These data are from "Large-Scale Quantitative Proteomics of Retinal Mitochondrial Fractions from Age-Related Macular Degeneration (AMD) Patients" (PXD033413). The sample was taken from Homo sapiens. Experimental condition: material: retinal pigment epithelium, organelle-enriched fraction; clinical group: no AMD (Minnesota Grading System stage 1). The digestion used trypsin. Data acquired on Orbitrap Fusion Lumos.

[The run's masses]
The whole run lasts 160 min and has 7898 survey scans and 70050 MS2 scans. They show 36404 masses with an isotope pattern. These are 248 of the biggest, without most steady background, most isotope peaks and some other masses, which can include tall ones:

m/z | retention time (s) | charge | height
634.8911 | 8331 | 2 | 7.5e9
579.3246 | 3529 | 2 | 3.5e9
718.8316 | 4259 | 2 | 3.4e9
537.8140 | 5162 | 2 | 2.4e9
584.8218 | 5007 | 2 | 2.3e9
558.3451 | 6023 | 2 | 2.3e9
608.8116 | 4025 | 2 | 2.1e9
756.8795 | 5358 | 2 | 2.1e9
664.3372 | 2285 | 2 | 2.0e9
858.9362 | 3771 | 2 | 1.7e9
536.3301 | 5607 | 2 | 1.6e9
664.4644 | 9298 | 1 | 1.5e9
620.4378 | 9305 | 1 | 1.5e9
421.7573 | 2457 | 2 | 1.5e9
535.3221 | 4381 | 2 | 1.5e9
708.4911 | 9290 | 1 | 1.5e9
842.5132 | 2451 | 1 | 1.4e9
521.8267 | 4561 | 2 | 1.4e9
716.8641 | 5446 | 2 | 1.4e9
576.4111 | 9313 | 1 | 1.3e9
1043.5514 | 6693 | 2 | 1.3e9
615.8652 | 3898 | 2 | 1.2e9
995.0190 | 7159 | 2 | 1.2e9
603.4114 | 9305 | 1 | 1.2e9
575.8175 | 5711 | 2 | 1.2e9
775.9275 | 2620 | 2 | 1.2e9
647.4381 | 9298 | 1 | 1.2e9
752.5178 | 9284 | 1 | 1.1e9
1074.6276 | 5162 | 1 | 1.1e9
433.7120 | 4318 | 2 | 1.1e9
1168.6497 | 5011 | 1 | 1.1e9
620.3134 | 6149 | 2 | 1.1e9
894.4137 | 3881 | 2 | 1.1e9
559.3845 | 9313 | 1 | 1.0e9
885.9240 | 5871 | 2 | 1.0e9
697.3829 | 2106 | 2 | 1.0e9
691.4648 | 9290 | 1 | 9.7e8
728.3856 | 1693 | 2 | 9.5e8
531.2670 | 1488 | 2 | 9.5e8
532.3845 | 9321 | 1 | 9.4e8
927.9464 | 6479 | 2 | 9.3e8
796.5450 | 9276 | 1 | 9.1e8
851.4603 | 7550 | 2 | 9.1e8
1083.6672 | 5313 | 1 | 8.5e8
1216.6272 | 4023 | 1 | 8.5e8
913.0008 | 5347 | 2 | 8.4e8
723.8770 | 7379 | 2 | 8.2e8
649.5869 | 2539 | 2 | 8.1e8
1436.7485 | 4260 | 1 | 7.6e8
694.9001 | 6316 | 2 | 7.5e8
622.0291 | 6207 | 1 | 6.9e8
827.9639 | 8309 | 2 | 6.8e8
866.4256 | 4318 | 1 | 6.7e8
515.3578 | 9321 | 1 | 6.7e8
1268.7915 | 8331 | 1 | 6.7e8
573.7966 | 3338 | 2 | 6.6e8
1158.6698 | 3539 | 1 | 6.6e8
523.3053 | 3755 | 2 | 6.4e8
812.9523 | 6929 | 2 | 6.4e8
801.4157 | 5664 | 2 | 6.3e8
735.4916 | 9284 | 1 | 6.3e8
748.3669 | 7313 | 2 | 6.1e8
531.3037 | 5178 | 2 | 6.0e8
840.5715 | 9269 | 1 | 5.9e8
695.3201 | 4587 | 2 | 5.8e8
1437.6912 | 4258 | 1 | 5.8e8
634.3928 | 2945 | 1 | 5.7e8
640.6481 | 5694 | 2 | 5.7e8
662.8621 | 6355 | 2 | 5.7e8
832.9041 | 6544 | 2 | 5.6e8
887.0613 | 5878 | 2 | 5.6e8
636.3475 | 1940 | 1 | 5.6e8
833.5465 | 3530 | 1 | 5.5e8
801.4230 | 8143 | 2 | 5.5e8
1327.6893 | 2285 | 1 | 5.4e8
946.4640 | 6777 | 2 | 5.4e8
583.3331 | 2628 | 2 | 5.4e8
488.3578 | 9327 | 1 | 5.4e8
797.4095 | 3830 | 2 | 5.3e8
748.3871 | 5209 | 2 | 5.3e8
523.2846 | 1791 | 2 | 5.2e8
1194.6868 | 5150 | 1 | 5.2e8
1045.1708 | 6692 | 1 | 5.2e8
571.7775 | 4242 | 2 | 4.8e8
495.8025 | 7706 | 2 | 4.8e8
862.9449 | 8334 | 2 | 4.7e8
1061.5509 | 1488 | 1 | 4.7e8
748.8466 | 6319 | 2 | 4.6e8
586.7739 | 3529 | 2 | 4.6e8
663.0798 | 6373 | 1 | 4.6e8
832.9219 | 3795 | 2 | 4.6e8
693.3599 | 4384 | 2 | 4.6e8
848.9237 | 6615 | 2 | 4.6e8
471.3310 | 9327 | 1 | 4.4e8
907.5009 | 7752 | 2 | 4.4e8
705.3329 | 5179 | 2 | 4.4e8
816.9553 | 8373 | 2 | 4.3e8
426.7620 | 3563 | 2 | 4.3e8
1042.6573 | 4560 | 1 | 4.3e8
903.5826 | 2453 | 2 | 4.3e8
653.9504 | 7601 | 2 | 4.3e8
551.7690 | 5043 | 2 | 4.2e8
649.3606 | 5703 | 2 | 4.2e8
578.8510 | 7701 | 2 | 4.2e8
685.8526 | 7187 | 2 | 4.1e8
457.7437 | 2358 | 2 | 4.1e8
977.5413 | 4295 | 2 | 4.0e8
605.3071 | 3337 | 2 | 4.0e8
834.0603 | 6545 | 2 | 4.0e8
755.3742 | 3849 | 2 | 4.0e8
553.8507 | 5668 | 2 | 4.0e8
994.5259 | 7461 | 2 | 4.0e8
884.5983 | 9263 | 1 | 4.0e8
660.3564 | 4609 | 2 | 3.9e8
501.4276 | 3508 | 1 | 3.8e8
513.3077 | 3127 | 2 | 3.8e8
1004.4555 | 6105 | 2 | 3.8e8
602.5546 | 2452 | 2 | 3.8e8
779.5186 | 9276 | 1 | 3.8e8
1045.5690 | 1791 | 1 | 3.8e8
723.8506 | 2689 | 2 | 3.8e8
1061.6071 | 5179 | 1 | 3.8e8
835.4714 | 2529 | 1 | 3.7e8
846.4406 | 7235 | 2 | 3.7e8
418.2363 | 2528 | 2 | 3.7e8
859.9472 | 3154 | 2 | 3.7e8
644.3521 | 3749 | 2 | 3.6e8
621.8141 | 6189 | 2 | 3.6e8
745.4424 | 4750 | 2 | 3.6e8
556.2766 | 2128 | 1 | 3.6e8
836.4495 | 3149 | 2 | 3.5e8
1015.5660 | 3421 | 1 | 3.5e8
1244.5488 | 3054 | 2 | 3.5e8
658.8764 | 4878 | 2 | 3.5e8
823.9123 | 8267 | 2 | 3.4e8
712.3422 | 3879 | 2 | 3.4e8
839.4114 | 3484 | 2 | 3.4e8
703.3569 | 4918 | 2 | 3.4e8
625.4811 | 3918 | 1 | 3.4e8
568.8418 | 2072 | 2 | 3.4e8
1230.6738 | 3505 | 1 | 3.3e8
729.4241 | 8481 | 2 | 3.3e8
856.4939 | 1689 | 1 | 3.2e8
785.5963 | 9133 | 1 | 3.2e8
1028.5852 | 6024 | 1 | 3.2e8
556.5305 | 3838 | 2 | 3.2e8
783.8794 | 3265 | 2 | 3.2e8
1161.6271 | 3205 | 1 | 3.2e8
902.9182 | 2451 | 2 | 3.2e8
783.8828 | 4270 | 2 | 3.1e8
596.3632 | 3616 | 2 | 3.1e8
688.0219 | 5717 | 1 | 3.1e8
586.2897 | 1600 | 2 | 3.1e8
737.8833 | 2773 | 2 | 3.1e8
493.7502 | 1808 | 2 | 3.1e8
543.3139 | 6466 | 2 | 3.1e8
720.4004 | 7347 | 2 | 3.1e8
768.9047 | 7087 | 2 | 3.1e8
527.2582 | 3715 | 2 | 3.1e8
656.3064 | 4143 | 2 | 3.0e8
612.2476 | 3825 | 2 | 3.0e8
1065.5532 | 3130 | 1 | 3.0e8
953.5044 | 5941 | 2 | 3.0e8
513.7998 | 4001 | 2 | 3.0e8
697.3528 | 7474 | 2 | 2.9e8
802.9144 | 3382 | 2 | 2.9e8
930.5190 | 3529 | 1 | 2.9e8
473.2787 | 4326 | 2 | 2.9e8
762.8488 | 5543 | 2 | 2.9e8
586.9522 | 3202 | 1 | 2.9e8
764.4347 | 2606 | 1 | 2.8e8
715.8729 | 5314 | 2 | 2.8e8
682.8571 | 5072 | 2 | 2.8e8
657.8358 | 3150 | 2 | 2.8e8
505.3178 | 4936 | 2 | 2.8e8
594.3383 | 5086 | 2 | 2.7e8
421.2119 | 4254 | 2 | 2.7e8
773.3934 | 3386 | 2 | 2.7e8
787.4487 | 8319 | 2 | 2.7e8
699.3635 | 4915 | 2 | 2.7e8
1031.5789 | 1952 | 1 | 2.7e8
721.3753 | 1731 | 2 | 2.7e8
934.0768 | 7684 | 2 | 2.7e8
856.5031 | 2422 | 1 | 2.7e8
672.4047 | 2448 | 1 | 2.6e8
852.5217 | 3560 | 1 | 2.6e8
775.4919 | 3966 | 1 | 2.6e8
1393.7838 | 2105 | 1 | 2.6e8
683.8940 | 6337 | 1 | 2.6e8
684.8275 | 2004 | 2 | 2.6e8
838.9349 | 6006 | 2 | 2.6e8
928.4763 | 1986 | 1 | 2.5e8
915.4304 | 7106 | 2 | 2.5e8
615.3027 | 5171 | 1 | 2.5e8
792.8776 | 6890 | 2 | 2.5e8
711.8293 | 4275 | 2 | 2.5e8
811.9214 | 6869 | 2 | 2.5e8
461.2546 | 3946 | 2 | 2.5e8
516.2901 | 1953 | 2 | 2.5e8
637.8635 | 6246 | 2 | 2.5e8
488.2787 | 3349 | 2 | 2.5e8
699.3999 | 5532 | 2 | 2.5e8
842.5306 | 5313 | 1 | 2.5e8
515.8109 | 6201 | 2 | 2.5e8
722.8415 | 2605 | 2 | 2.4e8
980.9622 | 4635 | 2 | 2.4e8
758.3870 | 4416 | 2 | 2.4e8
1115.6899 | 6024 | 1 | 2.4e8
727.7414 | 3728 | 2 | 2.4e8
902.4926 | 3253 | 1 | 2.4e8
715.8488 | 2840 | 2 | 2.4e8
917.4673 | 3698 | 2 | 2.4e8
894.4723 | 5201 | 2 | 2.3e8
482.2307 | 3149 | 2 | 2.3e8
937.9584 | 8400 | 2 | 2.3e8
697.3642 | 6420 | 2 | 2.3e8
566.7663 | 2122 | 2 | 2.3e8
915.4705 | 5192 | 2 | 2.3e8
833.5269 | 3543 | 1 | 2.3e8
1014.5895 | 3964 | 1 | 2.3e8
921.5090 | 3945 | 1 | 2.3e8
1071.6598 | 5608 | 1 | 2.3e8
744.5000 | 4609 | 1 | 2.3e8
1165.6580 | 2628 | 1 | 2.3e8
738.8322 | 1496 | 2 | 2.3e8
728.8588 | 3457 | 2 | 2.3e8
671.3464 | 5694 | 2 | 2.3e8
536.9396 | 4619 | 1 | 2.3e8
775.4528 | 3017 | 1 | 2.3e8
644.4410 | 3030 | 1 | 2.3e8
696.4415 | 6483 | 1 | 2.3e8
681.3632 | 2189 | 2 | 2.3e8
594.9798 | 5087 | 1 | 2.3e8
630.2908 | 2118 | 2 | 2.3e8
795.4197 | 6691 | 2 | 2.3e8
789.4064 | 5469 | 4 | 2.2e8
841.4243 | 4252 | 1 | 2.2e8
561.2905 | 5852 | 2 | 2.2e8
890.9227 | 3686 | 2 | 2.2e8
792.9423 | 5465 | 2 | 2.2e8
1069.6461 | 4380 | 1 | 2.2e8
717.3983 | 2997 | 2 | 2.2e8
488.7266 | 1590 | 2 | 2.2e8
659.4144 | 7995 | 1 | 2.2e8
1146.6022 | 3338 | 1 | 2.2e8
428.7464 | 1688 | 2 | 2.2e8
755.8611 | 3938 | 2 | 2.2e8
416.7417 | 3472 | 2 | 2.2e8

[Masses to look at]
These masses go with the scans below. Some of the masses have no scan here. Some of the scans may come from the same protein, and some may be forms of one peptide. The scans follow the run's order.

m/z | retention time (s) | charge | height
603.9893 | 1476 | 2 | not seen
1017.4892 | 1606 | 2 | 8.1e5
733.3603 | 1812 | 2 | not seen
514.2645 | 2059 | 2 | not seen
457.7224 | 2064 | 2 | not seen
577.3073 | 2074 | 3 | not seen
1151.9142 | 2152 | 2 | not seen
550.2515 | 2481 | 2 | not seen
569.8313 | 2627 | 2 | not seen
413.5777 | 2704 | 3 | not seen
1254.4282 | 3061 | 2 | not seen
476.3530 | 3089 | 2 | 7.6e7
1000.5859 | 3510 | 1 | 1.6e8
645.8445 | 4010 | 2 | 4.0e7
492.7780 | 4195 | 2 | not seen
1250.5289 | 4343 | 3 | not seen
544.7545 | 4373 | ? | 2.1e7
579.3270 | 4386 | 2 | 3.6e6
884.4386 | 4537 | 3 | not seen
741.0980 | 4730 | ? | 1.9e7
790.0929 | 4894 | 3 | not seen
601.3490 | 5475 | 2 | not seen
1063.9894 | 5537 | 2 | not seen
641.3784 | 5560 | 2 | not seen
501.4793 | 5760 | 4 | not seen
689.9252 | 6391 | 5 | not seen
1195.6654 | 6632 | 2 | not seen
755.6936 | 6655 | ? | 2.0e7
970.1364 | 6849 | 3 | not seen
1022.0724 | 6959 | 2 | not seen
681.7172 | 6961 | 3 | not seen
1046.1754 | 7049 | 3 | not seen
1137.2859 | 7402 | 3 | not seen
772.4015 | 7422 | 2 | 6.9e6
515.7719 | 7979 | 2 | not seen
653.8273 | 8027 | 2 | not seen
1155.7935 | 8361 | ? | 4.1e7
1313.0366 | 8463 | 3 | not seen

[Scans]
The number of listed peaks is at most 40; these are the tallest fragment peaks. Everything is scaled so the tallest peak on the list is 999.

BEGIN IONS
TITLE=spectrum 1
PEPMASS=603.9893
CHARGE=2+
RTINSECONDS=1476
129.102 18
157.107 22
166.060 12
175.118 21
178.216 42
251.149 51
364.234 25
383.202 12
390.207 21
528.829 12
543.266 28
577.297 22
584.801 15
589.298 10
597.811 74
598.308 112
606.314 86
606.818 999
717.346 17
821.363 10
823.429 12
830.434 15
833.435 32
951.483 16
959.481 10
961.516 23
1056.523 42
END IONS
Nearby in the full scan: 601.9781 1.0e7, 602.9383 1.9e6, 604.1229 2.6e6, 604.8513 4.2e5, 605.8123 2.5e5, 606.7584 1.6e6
Putative IDs: unassigned

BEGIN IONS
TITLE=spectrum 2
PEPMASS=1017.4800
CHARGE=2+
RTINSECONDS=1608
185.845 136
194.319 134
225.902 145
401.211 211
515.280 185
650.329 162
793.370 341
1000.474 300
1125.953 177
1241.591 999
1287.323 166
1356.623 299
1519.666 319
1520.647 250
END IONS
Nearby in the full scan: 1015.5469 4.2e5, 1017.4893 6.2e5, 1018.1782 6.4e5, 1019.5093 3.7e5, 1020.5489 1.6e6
Putative IDs: {"KTDAVYDPAEYDKHPER": "90%"}
Source protein: Alpha-aminoadipic semialdehyde synthase, mitochondrial (AASS, Q9UDR5)
Labelled peaks:
| m/z | ion |
|---|---|
| 401.21 | y3 |
| 515.28 | b5 |
| 793.37 | b7 |
| 1241.59 | y10 |
| 1356.62 | y11 |
| 1519.67 | y12 |

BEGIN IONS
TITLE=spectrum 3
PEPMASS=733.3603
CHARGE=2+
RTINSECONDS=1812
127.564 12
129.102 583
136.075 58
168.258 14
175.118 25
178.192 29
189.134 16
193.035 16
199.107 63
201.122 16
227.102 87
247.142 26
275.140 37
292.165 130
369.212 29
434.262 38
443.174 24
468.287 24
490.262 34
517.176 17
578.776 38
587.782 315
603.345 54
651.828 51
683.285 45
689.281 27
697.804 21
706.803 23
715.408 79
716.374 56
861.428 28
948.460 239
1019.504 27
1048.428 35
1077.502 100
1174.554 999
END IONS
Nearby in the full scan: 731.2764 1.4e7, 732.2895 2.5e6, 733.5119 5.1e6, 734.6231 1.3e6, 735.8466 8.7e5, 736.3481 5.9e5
Putative IDs: {"YKPESEELTAE[Methyl]R": "60%", "YKPESEELTAER[Methyl]": "25%", "another sequence or form": "15%"}
Source protein: Protein disulfide-isomerase (P4HB, P07237)
Labelled peaks (first sequence):
| m/z | ion |
|---|---|
| 136.08 | immonium Y |
| 175.12 | y1 |
| 199.11 | PE-CO internal |
| 227.10 | PE internal |
| 275.14 | b2-NH3 |
| 292.17 | b2 |
| 443.17 | PESE internal |
| 490.26 | y4 |
| 578.78 | y10-H2O++ |
| 587.78 | y10++ |
| 603.35 | y5 |
| 651.83 | y11++ |
| 861.43 | y7 |
| 948.46 | y8 |
| 1077.50 | b9 |
| 1174.55 | y10 |

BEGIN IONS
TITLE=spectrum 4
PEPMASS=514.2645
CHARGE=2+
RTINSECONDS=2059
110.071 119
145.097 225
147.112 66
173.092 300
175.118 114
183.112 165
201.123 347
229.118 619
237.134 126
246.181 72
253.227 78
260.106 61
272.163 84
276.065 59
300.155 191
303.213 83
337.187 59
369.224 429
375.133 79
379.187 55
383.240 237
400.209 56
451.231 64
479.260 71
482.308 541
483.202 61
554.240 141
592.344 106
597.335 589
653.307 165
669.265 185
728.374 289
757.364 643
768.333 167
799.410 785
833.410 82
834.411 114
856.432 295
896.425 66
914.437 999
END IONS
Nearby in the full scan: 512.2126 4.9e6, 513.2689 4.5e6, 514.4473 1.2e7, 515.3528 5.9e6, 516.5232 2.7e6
Putative IDs: {"IDAMDVHVK": "99%"}
Source protein: Prolow-density lipoprotein receptor-related protein 1 (LRP1, Q07954)
Labelled peaks:
| m/z | ion |
|---|---|
| 110.07 | immonium H |
| 147.11 | y1 |
| 201.12 | a2 |
| 229.12 | b2 |
| 237.13 | VH internal |
| 246.18 | y2 |
| 272.16 | a3 |
| 300.16 | b3 |
| 383.24 | y3 |
| 400.21 | y7++ |
| 451.23 | DVHV internal |
| 482.31 | y4 |
| 483.20 | MDVH internal |
| 597.34 | y5 |
| 728.37 | y6 |
| 799.41 | y7 |
| 896.43 | y8-H2O |
| 914.44 | y8 |

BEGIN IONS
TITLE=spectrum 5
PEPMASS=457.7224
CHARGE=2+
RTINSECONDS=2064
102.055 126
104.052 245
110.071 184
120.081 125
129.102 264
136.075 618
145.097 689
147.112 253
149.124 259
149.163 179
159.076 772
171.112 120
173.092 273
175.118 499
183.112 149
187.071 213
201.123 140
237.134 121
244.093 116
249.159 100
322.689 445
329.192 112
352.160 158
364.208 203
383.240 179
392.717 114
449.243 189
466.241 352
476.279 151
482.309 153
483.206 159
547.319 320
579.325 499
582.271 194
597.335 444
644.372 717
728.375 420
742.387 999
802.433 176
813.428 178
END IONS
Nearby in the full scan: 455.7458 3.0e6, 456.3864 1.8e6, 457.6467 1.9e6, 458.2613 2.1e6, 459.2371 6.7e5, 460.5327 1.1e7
Against scan 4, this peptide measures about 113.08 Da lighter. The peaks in common include scan 4's y1, y3, y4, y5 and y6. Shifted by that mass: scan 4's b3 to 187.07 (b2 here).
Putative IDs: {"DAMDVHVK": "99%"}
Source protein: Prolow-density lipoprotein receptor-related protein 1 (LRP1, Q07954)
Labelled peaks:
| m/z | ion |
|---|---|
| 104.05 | immonium M |
| 110.07 | immonium H |
| 129.10 | y1-H2O |
| 147.11 | y1 |
| 159.08 | a2 |
| 187.07 | b2 |
| 352.16 | DVH internal |
| 383.24 | y3 |
| 482.31 | y4 |
| 579.33 | y5-H2O |
| 597.34 | y5 |
| 728.38 | y6 |

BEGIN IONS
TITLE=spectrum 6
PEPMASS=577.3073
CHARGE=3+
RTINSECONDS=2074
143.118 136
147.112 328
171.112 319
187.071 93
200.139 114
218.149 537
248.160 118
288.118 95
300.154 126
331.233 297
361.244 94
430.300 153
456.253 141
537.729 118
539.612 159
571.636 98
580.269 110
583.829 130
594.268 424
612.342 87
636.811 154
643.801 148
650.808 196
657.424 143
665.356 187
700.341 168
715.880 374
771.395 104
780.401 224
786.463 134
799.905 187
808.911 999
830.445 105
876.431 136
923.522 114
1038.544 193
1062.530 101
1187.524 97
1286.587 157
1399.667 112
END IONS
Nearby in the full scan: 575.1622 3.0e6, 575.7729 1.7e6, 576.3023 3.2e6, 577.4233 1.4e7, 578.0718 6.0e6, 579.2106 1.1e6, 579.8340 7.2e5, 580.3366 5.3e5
Putative IDs: {"LGETYKDHENIVIAK": "99%"}
Source protein: Protein disulfide-isomerase (P4HB, P07237)
Labelled peaks:
| m/z | ion |
|---|---|
| 143.12 | a2 |
| 147.11 | y1 |
| 171.11 | b2 |
| 187.07 | GE internal |
| 200.14 | y2-H2O |
| 218.15 | y2 |
| 288.12 | GET internal |
| 300.15 | b3 |
| 331.23 | y3 |
| 430.30 | y4 |
| 539.61 | y14+++ |
| 571.64 | p-NH3+++ |
| 583.83 | y10++ |
| 594.27 | b10++ |
| 650.81 | b11++ |
| 657.42 | y6 |
| 665.36 | y11++ |
| 700.34 | b12++ |
| 715.88 | y12++ |
| 771.40 | y13-H2O++ |
| 780.40 | y13++ |
| 786.46 | y7 |
| 799.91 | y14-H2O++ |
| 808.91 | y14++ |
| 923.52 | y8 |
| 1038.54 | y9 |
| 1187.52 | b10 |
| 1399.67 | b12 |

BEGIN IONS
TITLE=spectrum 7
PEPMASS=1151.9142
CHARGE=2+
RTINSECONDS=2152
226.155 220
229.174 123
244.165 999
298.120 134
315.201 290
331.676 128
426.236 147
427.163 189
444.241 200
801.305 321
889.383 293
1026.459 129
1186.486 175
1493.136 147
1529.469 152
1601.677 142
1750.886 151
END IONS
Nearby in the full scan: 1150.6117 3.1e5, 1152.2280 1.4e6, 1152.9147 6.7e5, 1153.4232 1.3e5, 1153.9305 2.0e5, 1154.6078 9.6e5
Putative IDs: {"[Gln->pyro-Glu]-QWEC[Carbamidomethyl]DGENDC[Carbamidomethyl]HDQSDEAPK": "99%"}
Source protein: Prolow-density lipoprotein receptor-related protein 1 (LRP1, Q07954)
Labelled peaks:
| m/z | ion |
|---|---|
| 226.16 | y2-H2O |
| 244.17 | y2 |
| 298.12 | b2 |
| 315.20 | y3 |
| 426.24 | y4-H2O |
| 427.16 | b3 |
| 444.24 | y4 |
| 801.31 | y14++ |
| 889.38 | y8 |
| 1026.46 | y9 |
| 1186.49 | y10 |
| 1529.47 | b12 |

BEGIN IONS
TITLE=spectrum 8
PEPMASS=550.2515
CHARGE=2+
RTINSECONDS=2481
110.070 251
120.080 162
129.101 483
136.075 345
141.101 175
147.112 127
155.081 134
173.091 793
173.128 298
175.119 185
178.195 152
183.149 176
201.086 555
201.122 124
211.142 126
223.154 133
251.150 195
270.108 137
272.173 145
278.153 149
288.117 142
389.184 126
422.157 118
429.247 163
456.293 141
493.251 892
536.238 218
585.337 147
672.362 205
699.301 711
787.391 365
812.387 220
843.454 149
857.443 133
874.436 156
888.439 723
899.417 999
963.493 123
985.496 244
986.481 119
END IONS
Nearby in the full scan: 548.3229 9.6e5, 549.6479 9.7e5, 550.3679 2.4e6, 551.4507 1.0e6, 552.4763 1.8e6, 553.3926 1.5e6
Putative IDs: {"AESIYEEMK": "99%"}
Source protein: Trafficking protein particle complex subunit 8 (TRAPPC8, Q9Y2L5)
Labelled peaks:
| m/z | ion |
|---|---|
| 129.10 | y1-H2O |
| 136.08 | immonium Y |
| 147.11 | y1 |
| 173.09 | a2 |
| 173.13 | SI-CO internal |
| 201.09 | b2 |
| 201.12 | SI internal |
| 270.11 | b3-H2O |
| 278.15 | y2 |
| 288.12 | b3 |
| 389.18 | y3-H2O |
| 422.16 | YEE internal |
| 536.24 | y4 |
| 699.30 | y5 |
| 812.39 | y6 |
| 899.42 | y7 |

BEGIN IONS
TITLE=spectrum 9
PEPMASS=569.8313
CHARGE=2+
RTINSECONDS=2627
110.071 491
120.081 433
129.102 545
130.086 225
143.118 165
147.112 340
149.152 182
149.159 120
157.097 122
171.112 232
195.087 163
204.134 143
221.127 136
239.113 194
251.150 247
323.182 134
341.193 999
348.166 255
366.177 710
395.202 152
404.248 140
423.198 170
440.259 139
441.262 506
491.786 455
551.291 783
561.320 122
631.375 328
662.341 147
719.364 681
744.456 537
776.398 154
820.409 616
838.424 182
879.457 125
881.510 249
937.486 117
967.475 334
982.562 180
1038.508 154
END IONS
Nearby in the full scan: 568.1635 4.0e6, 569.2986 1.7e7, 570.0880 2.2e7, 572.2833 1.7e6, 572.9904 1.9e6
Putative IDs: {"GVTHLNISGLK": "99%"}
Source protein: Prolow-density lipoprotein receptor-related protein 1 (LRP1, Q07954)
Labelled peaks:
| m/z | ion |
|---|---|
| 110.07 | immonium H |
| 129.10 | a2 |
| 130.09 | y1-NH3 |
| 147.11 | y1 |
| 157.10 | b2 |
| 395.20 | b4 |
| 404.25 | y4 |
| 441.26 | y8++ |
| 491.79 | y9++ |
| 561.32 | p-NH3++ |
| 631.38 | y6 |
| 744.46 | y7 |
| 879.46 | b9 |
| 881.51 | y8 |
| 982.56 | y9 |
Likely interfering peptide: VAFTGSTEIGR [z=2] - b2 171.11, y6 662.34, y7 719.36, y8 820.41, y9 967.48

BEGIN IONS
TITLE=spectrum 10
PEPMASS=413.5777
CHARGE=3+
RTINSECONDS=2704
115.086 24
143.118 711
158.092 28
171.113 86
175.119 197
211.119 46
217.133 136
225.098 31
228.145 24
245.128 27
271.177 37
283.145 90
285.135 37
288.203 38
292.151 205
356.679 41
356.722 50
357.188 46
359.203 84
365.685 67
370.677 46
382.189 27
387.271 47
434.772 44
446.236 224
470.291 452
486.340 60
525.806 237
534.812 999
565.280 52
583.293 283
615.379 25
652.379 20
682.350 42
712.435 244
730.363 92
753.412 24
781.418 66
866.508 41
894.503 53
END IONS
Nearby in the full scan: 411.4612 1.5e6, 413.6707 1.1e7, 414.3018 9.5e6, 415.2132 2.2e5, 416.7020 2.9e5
Putative IDs: {"GLEARPEVVLR": "99%"}
Source protein: Cadherin-3 (CDH3, P22223)
Labelled peaks:
| m/z | ion |
|---|---|
| 143.12 | a2 |
| 158.09 | y1-NH3 |
| 171.11 | b2 |
| 175.12 | y1 |
| 228.15 | AR internal |
| 271.18 | y2-NH3 |
| 288.20 | y2 |
| 356.72 | y6++ |
| 357.19 | EAR internal |
| 387.27 | y3 |
| 434.77 | y7++ |
| 470.29 | y8++ |
| 486.34 | y4 |
| 525.81 | y9-H2O++ |
| 534.81 | y9++ |
| 615.38 | y5 |
| 712.44 | y6 |

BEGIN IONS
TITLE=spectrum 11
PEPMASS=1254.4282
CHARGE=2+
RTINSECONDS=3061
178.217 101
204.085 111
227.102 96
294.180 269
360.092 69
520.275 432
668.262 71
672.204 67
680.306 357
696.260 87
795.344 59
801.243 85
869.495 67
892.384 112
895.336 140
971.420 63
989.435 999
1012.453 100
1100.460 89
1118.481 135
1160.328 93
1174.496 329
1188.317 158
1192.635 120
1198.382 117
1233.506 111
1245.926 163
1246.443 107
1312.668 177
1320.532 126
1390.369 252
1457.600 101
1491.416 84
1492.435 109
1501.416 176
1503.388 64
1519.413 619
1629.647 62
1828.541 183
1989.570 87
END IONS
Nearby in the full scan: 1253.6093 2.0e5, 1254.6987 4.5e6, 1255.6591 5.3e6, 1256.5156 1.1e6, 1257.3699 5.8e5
Putative IDs: {"C[Pyro-carbamidomethyl]DTEDDC[Carbamidomethyl]GDHSDEPPDC[Carbamidomethyl]PEFK": "70%", "another sequence or form": "30%"}
Source protein: Prolow-density lipoprotein receptor-related protein 1 (LRP1, Q07954), if the peptide is right
Labelled peaks:
| m/z | ion |
|---|---|
| 227.10 | EP internal |
| 294.18 | y2 |
| 520.28 | y4 |
| 680.31 | y5 |
| 696.26 | PPDC[Carbamidomethyl]PE internal |
| 892.38 | y7 |
| 895.34 | y15++ |
| 971.42 | y8-H2O |
| 989.44 | y8 |
| 1100.46 | y9-H2O |
| 1118.48 | y9 |
| 1160.33 | a10 |
| 1188.32 | b10 |
| 1233.51 | y10 |
| 1245.93 | p-NH3++ |
| 1320.53 | y11 |
| 1390.37 | b12 |
| 1457.60 | y12 |
| 1491.42 | a13 |
| 1501.42 | b13-H2O |
| 1519.41 | b13 |
| 1629.65 | y14 |
| 1828.54 | b16 |

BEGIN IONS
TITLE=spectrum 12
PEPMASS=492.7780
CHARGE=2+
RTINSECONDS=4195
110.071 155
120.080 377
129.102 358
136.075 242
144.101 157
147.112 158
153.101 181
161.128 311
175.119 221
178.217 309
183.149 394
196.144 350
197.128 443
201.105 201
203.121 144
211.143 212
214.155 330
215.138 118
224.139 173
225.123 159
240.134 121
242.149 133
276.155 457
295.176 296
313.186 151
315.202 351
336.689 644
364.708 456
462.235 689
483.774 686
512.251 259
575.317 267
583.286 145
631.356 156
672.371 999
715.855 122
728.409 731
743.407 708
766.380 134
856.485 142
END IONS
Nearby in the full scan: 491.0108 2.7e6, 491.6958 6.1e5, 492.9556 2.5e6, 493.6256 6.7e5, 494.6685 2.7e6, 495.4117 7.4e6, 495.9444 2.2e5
Putative IDs: unassigned

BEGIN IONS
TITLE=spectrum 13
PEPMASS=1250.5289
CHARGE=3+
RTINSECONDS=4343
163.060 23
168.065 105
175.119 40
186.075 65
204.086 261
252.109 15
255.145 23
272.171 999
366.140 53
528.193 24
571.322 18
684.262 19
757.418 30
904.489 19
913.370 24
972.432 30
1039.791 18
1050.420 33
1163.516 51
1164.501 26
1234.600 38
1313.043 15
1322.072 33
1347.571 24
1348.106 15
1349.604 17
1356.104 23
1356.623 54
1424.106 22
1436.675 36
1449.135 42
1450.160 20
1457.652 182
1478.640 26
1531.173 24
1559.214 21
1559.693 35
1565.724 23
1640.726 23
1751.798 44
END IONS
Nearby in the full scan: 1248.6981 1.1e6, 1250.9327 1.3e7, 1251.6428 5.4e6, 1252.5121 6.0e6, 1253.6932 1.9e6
Putative IDs: {"HNNDTQHIWESDSNEFSVIADPR carrying about 1038 Da of N-glycan of unsettled composition": "90%"}
Source protein: Endoplasmin (HSP90B1, P14625)
Labelled peaks:
| m/z | ion |
|---|---|
| 168.07 | HexNAc-2H2O |
| 175.12 | y1 |
| 186.08 | HexNAc-H2O |
| 204.09 | HexNAc |
| 252.11 | b2 |
| 255.15 | y2-NH3 |
| 272.17 | y2 |
| 366.14 | HexHexNAc |
| 528.19 | Hex2HexNAc |
| 571.32 | y5 |
| 757.42 | y7 |
| 904.49 | y8 |
| 1039.79 | Y2+++ |
| 1234.60 | y11 |
| 1356.10 | Y0++ |
| 1436.68 | y13 |
| 1457.65 | Y1++ |
| 1559.21 | Y2++ |
| 1565.72 | y14 |
| 1751.80 | y15 |

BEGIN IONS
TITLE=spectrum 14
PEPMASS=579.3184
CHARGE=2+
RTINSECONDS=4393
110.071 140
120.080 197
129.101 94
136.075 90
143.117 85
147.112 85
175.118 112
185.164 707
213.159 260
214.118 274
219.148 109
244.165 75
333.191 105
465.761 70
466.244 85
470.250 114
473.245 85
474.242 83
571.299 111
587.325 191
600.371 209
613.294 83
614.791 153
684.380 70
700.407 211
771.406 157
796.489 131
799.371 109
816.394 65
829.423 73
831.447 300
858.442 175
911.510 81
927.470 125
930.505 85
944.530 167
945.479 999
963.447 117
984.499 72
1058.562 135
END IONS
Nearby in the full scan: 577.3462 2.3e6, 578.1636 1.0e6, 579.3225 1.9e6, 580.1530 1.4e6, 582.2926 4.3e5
Putative IDs: {"VLSSSLTHWK": "99%"}
Source protein: Ragulator complex protein LAMTOR1 (LAMTOR1, Q6IAA8)
Labelled peaks:
| m/z | ion |
|---|---|
| 110.07 | immonium H |
| 129.10 | y1-H2O |
| 147.11 | y1 |
| 185.16 | a2 |
| 213.16 | b2 |
| 333.19 | y2 |
| 470.25 | y3 |
| 473.25 | y8++ |
| 571.30 | y4 |
| 684.38 | y5 |
| 771.41 | y6 |
| 858.44 | y7 |
| 927.47 | y8-H2O |
| 945.48 | y8 |
| 1058.56 | y9 |

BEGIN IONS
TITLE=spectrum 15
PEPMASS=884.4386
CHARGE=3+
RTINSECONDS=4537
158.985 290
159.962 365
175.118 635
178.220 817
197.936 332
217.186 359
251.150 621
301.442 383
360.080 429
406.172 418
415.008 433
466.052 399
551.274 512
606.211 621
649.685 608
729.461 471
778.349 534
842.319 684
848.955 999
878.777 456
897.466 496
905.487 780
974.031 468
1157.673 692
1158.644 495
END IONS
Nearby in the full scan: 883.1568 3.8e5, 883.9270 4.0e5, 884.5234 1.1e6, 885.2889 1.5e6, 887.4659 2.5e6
Putative IDs: {"[Gln->pyro-Glu]-QDTYDVHLSLSDHGNKEQLTVIR": "90%"}
Source protein: Cadherin-3 (CDH3, P22223)
Labelled peaks:
| m/z | ion |
|---|---|
| 175.12 | y1 |
| 251.15 | HL internal |
| 606.21 | b5 |
| 729.46 | y6 |
| 842.32 | b7 |
| 848.96 | y15++ |
| 878.78 | p-NH3+++ |
| 905.49 | y16++ |
| 974.03 | y17++ |
| 1157.67 | y10 |

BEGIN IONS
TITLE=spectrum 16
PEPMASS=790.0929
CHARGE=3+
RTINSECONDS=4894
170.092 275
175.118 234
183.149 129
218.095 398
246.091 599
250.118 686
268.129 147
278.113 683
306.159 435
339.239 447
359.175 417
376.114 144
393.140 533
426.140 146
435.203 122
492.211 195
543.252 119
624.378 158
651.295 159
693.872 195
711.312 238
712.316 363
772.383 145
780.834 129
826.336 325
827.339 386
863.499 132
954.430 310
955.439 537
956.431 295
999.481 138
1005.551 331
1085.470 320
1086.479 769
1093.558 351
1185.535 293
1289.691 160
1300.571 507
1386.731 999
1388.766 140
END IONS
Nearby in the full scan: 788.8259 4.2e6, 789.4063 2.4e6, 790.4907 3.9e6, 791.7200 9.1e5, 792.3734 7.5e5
Putative IDs: {"NMLPSTPLKPPVPNLHEDIQK": "90%"}
Source protein: Protein transport protein Sec24A (SEC24A, O95486)
Labelled peaks:
| m/z | ion |
|---|---|
| 218.10 | a2 |
| 246.09 | b2 |
| 339.24 | PLK internal |
| 359.18 | b3 |
| 543.25 | b5 |
| 693.87 | y12++ |
| 1005.55 | y18++ |
| 1093.56 | y9 |
| 1289.69 | y11 |
| 1386.73 | y12 |

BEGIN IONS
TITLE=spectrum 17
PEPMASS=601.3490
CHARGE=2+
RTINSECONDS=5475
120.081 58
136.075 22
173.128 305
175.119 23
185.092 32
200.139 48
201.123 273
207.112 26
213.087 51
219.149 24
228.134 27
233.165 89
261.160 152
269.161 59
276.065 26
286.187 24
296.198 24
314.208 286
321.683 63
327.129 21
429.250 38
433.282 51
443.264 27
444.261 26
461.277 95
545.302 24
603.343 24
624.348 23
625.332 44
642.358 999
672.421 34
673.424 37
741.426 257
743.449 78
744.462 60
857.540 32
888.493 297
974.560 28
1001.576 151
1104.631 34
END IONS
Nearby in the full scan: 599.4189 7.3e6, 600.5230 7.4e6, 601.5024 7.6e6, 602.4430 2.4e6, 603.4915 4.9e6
Putative IDs: {"SILFVPTSAPR[Methyl]": "70%", "another sequence or form": "30%"}
Source protein: Endoplasmin (HSP90B1, P14625), if the peptide is right
Labelled peaks:
| m/z | ion |
|---|---|
| 120.08 | immonium F |
| 173.13 | a2 |
| 201.12 | b2 |
| 233.17 | LF-CO internal |
| 261.16 | LF internal |
| 269.16 | y2-NH3 |
| 286.19 | y2 |
| 296.20 | b3-H2O |
| 314.21 | b3 |
| 321.68 | y6++ |
| 433.28 | a4 |
| 443.26 | b4-H2O |
| 444.26 | y4 |
| 461.28 | b4 |
| 545.30 | y5 |
| 624.35 | y6-H2O |
| 625.33 | y6-NH3 |
| 642.36 | y6 |
| 741.43 | y7 |
| 888.49 | y8 |
| 1001.58 | y9 |

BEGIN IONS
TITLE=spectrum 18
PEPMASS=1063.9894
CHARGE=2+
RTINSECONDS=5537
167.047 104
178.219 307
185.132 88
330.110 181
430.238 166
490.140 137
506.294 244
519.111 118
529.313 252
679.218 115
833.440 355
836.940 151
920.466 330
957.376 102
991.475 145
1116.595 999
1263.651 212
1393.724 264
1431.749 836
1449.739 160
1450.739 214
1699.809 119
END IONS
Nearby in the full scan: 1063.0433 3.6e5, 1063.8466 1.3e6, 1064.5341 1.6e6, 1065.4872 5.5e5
Putative IDs: {"ESMC[Carbamidomethyl]STPAFPVSPETPYVK": "90%"}
Source protein: Tensin-3 (TNS3, Q68CZ2)
Labelled peaks:
| m/z | ion |
|---|---|
| 330.11 | b3-H2O |
| 490.14 | b4-H2O |
| 506.29 | y4 |
| 833.44 | y7 |
| 920.47 | y8 |
| 1116.60 | y10 |
| 1263.65 | y11 |
| 1431.75 | y13 |

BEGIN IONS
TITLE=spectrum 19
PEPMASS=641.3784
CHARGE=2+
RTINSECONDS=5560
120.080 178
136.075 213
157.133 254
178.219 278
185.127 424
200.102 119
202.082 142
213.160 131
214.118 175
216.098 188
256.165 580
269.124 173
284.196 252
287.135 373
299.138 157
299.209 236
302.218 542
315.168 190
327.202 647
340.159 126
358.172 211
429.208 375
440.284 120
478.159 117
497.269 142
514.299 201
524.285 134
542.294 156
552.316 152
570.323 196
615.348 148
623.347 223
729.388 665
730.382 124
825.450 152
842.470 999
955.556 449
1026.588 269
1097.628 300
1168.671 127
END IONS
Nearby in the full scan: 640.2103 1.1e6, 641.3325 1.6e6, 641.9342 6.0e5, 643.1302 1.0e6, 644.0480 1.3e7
Putative IDs: {"IAAAILNTPDLR[Methyl]": "85%", "another sequence or form": "15%"}
Source protein: Aspartate aminotransferase, mitochondrial (GOT2, P00505)
Labelled peaks:
| m/z | ion |
|---|---|
| 157.13 | a2 |
| 185.13 | b2 |
| 214.12 | AAA internal |
| 216.10 | NT internal |
| 256.17 | b3 |
| 299.21 | a4 |
| 302.22 | y2 |
| 327.20 | b4 |
| 440.28 | b5 |
| 497.27 | y4-NH3 |
| 514.30 | y4 |
| 615.35 | y5 |
| 729.39 | y6 |
| 825.45 | y7-NH3 |
| 842.47 | y7 |
| 955.56 | y8 |
| 1026.59 | y9 |
| 1097.63 | y10 |
| 1168.67 | y11 |

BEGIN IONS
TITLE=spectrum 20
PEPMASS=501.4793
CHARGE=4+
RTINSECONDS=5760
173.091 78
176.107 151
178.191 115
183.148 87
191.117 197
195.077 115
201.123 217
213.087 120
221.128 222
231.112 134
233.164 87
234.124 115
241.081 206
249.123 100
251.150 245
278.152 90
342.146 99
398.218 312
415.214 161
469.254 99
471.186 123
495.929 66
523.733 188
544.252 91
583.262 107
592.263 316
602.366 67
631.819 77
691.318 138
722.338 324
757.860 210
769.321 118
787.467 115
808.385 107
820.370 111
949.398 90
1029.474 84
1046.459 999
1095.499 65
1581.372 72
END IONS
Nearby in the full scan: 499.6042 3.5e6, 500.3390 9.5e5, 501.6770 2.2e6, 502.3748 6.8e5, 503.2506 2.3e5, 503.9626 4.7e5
Putative IDs: not identified

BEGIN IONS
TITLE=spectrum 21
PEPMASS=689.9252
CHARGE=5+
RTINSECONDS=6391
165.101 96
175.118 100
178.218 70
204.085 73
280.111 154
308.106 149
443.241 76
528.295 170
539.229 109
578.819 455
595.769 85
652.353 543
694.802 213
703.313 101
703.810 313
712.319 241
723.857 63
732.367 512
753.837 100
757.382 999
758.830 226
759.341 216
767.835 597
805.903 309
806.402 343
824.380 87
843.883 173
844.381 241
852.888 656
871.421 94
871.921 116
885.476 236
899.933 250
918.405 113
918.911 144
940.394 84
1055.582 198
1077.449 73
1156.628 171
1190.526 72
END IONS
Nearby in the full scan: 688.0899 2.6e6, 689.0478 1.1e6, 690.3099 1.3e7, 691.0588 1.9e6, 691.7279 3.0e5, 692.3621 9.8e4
Putative IDs: {"EGSTHNWQHITDQIGMFC[Carbamidomethyl]FTGLKPEQVER": "99%"}
Source protein: Aspartate aminotransferase, mitochondrial (GOT2, P00505)
Labelled peaks:
| m/z | ion |
|---|---|
| 175.12 | y1 |
| 280.11 | FC[Carbamidomethyl]-CO internal |
| 308.11 | FC[Carbamidomethyl] internal |
| 443.24 | y7++ |
| 528.30 | y9++ |
| 539.23 | b9++ |
| 578.82 | y10++ |
| 595.77 | b10++ |
| 652.35 | y11++ |
| 694.80 | b12-H2O++ |
| 703.81 | b12++ |
| 723.86 | y12-NH3++ |
| 732.37 | y12++ |
| 757.38 | y6 |
| 758.83 | b13-H2O++ |
| 767.84 | b13++ |
| 805.90 | y13++ |
| 806.40 | y13++ isotope |
| 824.38 | b14++ |
| 843.88 | b15-H2O++ |
| 844.38 | b15-NH3++ |
| 852.89 | b15++ |
| 871.42 | y14++ |
| 871.92 | y14++ isotope |
| 885.48 | y7 |
| 899.93 | y15++ |
| 918.41 | b16++ |
| 918.91 | b16++ isotope |
| 940.39 | b8 |
| 1055.58 | y9 |
| 1077.45 | b9 |
| 1156.63 | y10 |
| 1190.53 | b10 |

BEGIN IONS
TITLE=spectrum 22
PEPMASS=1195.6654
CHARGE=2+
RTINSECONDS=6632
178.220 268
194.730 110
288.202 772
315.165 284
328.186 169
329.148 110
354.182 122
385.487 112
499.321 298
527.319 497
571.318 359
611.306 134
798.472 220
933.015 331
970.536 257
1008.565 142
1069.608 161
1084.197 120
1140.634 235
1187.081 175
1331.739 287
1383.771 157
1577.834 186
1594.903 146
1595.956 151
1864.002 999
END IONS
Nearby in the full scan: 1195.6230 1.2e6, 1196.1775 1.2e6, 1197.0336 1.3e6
Putative IDs: {"AKDIVPGDIVEIAVGDKVPADIR": "90%"}
Source protein: Sarcoplasmic/endoplasmic reticulum calcium ATPase 2 (ATP2A2, P16615)
Labelled peaks:
| m/z | ion |
|---|---|
| 288.20 | y2 |
| 315.17 | b3 |
| 328.19 | DIV internal |
| 499.32 | a5 |
| 527.32 | b5 |
| 571.32 | y5 |
| 611.31 | PGDIVE internal |
| 798.47 | y7 |
| 970.54 | y9 |
| 1008.57 | b10 |
| 1069.61 | y10 |
| 1140.63 | y11 |
| 1594.90 | y15 |
| 1864.00 | y18 |

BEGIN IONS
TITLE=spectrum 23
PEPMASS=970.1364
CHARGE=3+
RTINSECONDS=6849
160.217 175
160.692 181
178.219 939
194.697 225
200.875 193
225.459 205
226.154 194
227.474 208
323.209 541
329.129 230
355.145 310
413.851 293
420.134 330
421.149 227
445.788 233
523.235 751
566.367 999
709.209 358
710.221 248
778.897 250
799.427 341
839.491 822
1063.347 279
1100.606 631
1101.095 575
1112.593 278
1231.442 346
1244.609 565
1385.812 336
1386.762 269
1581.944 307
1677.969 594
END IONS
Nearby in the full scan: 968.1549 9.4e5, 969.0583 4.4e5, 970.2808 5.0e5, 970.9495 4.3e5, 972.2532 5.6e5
Putative IDs: {"C[Carbamidomethyl]C[Carbamidomethyl]VEC[Carbamidomethyl]PPC[Carbamidomethyl]PAPPVAGPSVFLFPPKPK": "60%", "another sequence or form": "40%"}
Source protein: Immunoglobulin heavy constant gamma 2 (IGHG2, P01859), if the peptide is right
Labelled peaks:
| m/z | ion |
|---|---|
| 226.15 | y2-H2O |
| 323.21 | PPK internal |
| 329.13 | C[Carbamidomethyl]PA internal |
| 355.15 | C[Carbamidomethyl]PP internal |
| 420.13 | b3 |
| 523.24 | PPC[Carbamidomethyl]PA internal |
| 566.37 | y5 |
| 709.21 | b5 |
| 839.49 | y16++ |
| 1063.35 | b8 |
| 1100.61 | y21++ |
| 1231.44 | b10 |
| 1677.97 | y16 |

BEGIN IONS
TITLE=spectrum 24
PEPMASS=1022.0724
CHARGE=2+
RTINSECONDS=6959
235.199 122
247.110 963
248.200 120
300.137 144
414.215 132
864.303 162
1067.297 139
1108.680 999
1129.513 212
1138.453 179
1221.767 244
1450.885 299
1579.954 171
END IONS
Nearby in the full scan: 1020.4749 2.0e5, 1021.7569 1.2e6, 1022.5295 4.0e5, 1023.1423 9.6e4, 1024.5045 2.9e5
Putative IDs: {"MSVFQTQLPTLGVGALKPR": "60%", "another sequence or form": "40%"}
Source protein: Protein transport protein Sec24A (SEC24A, O95486), if the peptide is right
Labelled peaks:
| m/z | ion |
|---|---|
| 300.14 | b3-H2O |
| 1108.68 | y11 |
| 1221.77 | y12 |
| 1450.89 | y14 |

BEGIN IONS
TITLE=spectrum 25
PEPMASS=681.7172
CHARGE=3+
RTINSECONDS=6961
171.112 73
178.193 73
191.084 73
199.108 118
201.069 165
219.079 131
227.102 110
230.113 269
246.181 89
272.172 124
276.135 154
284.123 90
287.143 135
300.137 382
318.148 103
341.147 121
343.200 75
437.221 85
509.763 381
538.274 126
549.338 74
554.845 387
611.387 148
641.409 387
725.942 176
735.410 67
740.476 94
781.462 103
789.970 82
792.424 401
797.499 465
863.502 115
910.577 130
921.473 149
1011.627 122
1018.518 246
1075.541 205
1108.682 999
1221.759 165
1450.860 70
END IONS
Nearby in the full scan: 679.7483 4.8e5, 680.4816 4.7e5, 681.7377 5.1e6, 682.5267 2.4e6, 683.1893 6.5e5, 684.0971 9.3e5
Putative IDs: {"MSVFQTQLPTLGVGALKPR": "99%"}
Source protein: Protein transport protein Sec24A (SEC24A, O95486)
Labelled peaks:
| m/z | ion |
|---|---|
| 171.11 | LG internal |
| 191.08 | a2 |
| 199.11 | PT internal |
| 201.07 | b2-H2O |
| 219.08 | b2 |
| 230.11 | QT internal |
| 272.17 | y2 |
| 276.14 | FQ internal |
| 300.14 | b3-H2O |
| 318.15 | b3 |
| 554.85 | y11++ |
| 611.39 | y12++ |
| 641.41 | y6 |
| 725.94 | y14++ |
| 740.48 | y7 |
| 781.46 | y15-NH3++ |
| 789.97 | y15++ |
| 797.50 | y8 |
| 863.50 | y16++ |
| 910.58 | y9 |
| 1011.63 | y10 |
| 1108.68 | y11 |
| 1221.76 | y12 |
| 1450.86 | y14 |

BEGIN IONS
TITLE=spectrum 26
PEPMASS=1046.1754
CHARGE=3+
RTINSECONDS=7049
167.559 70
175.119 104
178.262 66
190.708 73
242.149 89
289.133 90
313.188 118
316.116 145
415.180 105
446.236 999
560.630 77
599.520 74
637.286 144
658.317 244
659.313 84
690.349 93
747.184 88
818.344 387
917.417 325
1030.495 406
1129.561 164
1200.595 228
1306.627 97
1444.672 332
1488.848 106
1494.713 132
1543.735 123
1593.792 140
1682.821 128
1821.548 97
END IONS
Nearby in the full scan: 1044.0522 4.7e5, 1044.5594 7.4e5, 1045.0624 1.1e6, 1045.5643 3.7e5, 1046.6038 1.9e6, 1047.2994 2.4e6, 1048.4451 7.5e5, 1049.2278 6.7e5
Putative IDs: {"VSTPWLQHLSGAC[Carbamidomethyl]GVVDEAVLVC[Carbamidomethyl]PDPSSR": "90%"}
Source protein: ER membrane protein complex subunit 1 (EMC1, Q8N766)
Labelled peaks:
| m/z | ion |
|---|---|
| 175.12 | y1 |
| 242.15 | LQ internal |
| 316.12 | DEA internal |
| 415.18 | VDEA internal |
| 446.24 | y4 |
| 658.32 | y6 |
| 818.34 | y7 |
| 917.42 | y8 |
| 1030.50 | y9 |
| 1129.56 | y10 |
| 1200.60 | y11 |
| 1444.67 | y13 |
| 1494.71 | b14 |
| 1543.74 | y14 |
| 1593.79 | b15 |
| 1682.82 | y16-NH3 |

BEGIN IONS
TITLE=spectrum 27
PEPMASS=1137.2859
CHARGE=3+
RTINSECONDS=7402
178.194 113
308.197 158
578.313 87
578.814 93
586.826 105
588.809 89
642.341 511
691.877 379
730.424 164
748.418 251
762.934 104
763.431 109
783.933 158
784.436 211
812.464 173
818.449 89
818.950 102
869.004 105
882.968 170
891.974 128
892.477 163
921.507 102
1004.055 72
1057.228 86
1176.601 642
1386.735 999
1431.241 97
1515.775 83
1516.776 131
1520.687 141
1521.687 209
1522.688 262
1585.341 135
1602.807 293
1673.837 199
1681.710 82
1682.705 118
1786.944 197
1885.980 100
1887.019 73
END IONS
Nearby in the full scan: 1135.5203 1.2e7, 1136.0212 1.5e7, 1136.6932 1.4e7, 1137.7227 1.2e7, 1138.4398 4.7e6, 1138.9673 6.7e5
Putative IDs: {"KLPPLPSLTSQPHQVLASEPIPFSDLQQVSR": "90%"}
Source protein: Ragulator complex protein LAMTOR1 (LAMTOR1, Q6IAA8)
Labelled peaks:
| m/z | ion |
|---|---|
| 308.20 | LPP internal |
| 588.81 | y10++ |
| 730.42 | y6 |
| 762.93 | b14++ |
| 763.43 | b14++ isotope |
| 812.46 | b15++ |
| 869.00 | b16++ |
| 1004.06 | b19-NH3++ |
| 1176.60 | y10 |
| 1386.74 | y12 |
| 1431.24 | y26++ |
| 1515.78 | y13 |
| 1516.78 | y13 isotope |
| 1602.81 | y14 |
| 1673.84 | y15 |
| 1786.94 | y16 |
| 1885.98 | y17 |

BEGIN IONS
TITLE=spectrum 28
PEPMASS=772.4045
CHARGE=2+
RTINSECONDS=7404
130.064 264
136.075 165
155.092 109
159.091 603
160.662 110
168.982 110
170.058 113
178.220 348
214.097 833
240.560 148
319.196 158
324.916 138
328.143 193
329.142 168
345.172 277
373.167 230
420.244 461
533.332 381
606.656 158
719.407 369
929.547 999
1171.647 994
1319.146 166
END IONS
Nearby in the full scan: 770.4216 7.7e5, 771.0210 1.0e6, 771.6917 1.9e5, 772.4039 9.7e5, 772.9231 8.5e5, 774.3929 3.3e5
Putative IDs: {"WWGGQPLWITATK": "99%"}
Source protein: Autotaxin (ENPP2, Q13822)
Labelled peaks:
| m/z | ion |
|---|---|
| 159.09 | immonium W |
| 319.20 | y3 |
| 345.17 | a2 |
| 373.17 | b2 |
| 420.24 | y4 |
| 533.33 | y5 |
| 719.41 | y6 |
| 929.55 | y8 |
| 1171.65 | y11 |

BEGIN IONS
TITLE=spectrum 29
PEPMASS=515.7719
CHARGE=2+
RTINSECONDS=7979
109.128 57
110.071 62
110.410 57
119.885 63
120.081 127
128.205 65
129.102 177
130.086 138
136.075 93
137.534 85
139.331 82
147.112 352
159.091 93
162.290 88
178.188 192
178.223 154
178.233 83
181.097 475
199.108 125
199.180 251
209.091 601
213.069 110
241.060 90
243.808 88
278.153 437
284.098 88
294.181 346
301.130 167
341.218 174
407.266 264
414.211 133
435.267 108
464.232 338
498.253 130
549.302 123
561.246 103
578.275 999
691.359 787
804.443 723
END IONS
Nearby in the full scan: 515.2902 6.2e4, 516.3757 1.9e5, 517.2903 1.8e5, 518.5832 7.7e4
Putative IDs: {"EPLLNWMK": "99%"}
Source protein: Endoplasmin (HSP90B1, P14625)
Labelled peaks:
| m/z | ion |
|---|---|
| 129.10 | y1-H2O |
| 130.09 | y1-NH3 |
| 147.11 | y1 |
| 159.09 | immonium W |
| 199.11 | a2 |
| 209.09 | b2-H2O |
| 278.15 | y2 |
| 301.13 | NW internal |
| 341.22 | LLN internal |
| 414.21 | LNW internal |
| 464.23 | y3 |
| 549.30 | b5-H2O |
| 561.25 | y4-NH3 |
| 578.28 | y4 |
| 691.36 | y5 |
| 804.44 | y6 |

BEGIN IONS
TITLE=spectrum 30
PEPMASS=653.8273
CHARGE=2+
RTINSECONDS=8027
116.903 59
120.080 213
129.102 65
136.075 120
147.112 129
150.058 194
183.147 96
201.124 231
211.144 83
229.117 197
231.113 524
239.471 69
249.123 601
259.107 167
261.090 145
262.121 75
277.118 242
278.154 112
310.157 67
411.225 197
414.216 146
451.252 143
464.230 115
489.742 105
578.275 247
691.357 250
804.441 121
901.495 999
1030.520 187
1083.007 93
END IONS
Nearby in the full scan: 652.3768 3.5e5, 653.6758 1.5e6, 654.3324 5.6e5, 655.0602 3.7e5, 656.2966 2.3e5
Relative to scan 29, this peptide measures about 276.11 Da heavier. Recurring here: that scan's y1, y2, y3, y4, y5 and y6.
Putative IDs: {"EFEPLLNWMK": "99%"}
Source protein: Endoplasmin (HSP90B1, P14625)
Labelled peaks:
| m/z | ion |
|---|---|
| 120.08 | immonium F |
| 129.10 | y1-H2O |
| 147.11 | y1 |
| 183.15 | PL-CO internal |
| 211.14 | PL internal |
| 249.12 | a2 |
| 259.11 | b2-H2O |
| 277.12 | b2 |
| 278.15 | y2 |
| 414.22 | LNW internal |
| 451.25 | y7++ |
| 464.23 | y3 |
| 578.28 | y4 |
| 691.36 | y5 |
| 804.44 | y6 |
| 901.50 | y7 |

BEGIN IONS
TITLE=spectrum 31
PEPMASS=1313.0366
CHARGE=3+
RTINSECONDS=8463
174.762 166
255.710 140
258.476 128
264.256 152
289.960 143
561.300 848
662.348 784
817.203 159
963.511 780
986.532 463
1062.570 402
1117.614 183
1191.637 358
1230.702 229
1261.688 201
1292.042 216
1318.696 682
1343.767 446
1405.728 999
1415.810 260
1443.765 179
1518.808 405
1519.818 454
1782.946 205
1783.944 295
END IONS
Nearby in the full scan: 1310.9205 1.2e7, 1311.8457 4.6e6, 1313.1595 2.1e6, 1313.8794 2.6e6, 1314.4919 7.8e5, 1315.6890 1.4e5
Putative IDs: {"NEPVDRPPVLLIANSQNILATYLSGAQVSTITPTSTR": "90%"}
Source protein: Prolow-density lipoprotein receptor-related protein 1 (LRP1, Q07954)
Labelled peaks:
| m/z | ion |
|---|---|
| 561.30 | y5 |
| 662.35 | y6 |
| 963.51 | y9 |
| 1062.57 | y10 |
| 1117.61 | b10 |
| 1230.70 | b11 |
| 1261.69 | y12 |
| 1318.70 | y13 |
| 1343.77 | b12 |
| 1405.73 | y14 |
| 1518.81 | y15 |
| 1519.82 | y15 isotope |
| 1782.95 | y17 |
| 1783.94 | y17 isotope |

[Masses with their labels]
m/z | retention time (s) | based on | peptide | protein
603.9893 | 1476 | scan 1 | unknown | -
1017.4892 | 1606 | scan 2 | KTDAVYDPAEYDKHPER | AASS
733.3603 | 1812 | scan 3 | YKPESEELTAE[Methyl]R (site uncertain) | P4HB
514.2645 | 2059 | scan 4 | IDAMDVHVK | LRP1
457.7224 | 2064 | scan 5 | DAMDVHVK | LRP1
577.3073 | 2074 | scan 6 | LGETYKDHENIVIAK | P4HB
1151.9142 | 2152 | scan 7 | [Gln->pyro-Glu]-QWEC[Carbamidomethyl]DGENDC[Carbamidomethyl]HDQSDEAPK | LRP1
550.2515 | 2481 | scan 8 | AESIYEEMK | TRAPPC8
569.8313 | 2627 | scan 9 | GVTHLNISGLK | LRP1
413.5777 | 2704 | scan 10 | GLEARPEVVLR | CDH3
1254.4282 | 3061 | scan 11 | C[Pyro-carbamidomethyl]DTEDDC[Carbamidomethyl]GDHSDEPPDC[Carbamidomethyl]PEFK (uncertain) | LRP1, if the peptide is right
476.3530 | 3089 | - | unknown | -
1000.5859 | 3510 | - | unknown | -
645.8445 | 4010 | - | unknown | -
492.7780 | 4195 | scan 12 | unknown | -
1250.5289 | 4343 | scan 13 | HNNDTQHIWESDSNEFSVIADPR plus an N-glycan near 1038 Da; its composition is open | HSP90B1
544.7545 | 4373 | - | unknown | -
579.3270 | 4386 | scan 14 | VLSSSLTHWK | LAMTOR1
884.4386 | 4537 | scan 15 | [Gln->pyro-Glu]-QDTYDVHLSLSDHGNKEQLTVIR | CDH3
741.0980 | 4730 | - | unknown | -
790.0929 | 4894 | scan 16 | NMLPSTPLKPPVPNLHEDIQK | SEC24A
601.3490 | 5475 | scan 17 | SILFVPTSAPR[Methyl] (uncertain) | HSP90B1, if the peptide is right
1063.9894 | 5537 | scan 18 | ESMC[Carbamidomethyl]STPAFPVSPETPYVK | TNS3
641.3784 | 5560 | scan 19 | IAAAILNTPDLR[Methyl] | GOT2
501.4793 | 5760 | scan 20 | unknown | -
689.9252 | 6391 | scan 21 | EGSTHNWQHITDQIGMFC[Carbamidomethyl]FTGLKPEQVER | GOT2
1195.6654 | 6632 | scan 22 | AKDIVPGDIVEIAVGDKVPADIR | ATP2A2
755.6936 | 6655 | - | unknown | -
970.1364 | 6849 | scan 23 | C[Carbamidomethyl]C[Carbamidomethyl]VEC[Carbamidomethyl]PPC[Carbamidomethyl]PAPPVAGPSVFLFPPKPK (uncertain) | IGHG2, if the peptide is right
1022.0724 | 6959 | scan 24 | MSVFQTQLPTLGVGALKPR (uncertain) | SEC24A, if the peptide is right
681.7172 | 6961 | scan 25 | MSVFQTQLPTLGVGALKPR | SEC24A
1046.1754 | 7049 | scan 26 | VSTPWLQHLSGAC[Carbamidomethyl]GVVDEAVLVC[Carbamidomethyl]PDPSSR | EMC1
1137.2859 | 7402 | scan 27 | KLPPLPSLTSQPHQVLASEPIPFSDLQQVSR | LAMTOR1
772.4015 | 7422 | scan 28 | WWGGQPLWITATK | ENPP2
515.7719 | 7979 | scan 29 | EPLLNWMK | HSP90B1
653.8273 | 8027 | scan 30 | EFEPLLNWMK | HSP90B1
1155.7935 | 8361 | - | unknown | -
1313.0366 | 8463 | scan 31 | NEPVDRPPVLLIANSQNILATYLSGAQVSTITPTSTR | LRP1

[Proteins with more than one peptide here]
- Scans 3 and 6: 2 peptides of Protein disulfide-isomerase (P4HB, P07237). These scans cover residues 327-338 and 410-424 of its 508 residues.
- Scans 4, 5, 7, 9 and 31: 5 peptides of Prolow-density lipoprotein receptor-related protein 1 (LRP1, Q07954). These scans cover residues 192-228, 2875-2893, 3902-3910 and 3948-3958 of its 4544 residues. Scan 11 may belong here too.
- Scans 10 and 15: 2 peptides of Cadherin-3 (CDH3, P22223). These scans cover residues 612-634 and 721-731 of its 829 residues.
- Scans 13, 29 and 30: 3 peptides of Endoplasmin (HSP90B1, P14625). These scans cover residues 215-237 and 614-623 of its 803 residues. Scan 17 may belong here too.
- Scans 14 and 27: 2 peptides of Ragulator complex protein LAMTOR1 (LAMTOR1, Q6IAA8). These scans cover residues 94-134 of its 161 residues.
- Scans 16 and 25: 2 peptides of Protein transport protein Sec24A (SEC24A, O95486). These scans cover residues 358-378 and 634-652 of its 1093 residues. Scan 24 may belong here too.
- Scans 19 and 21: 2 peptides of Aspartate aminotransferase, mitochondrial (GOT2, P00505). These scans cover residues 326-337 and 365-393 of its 430 residues.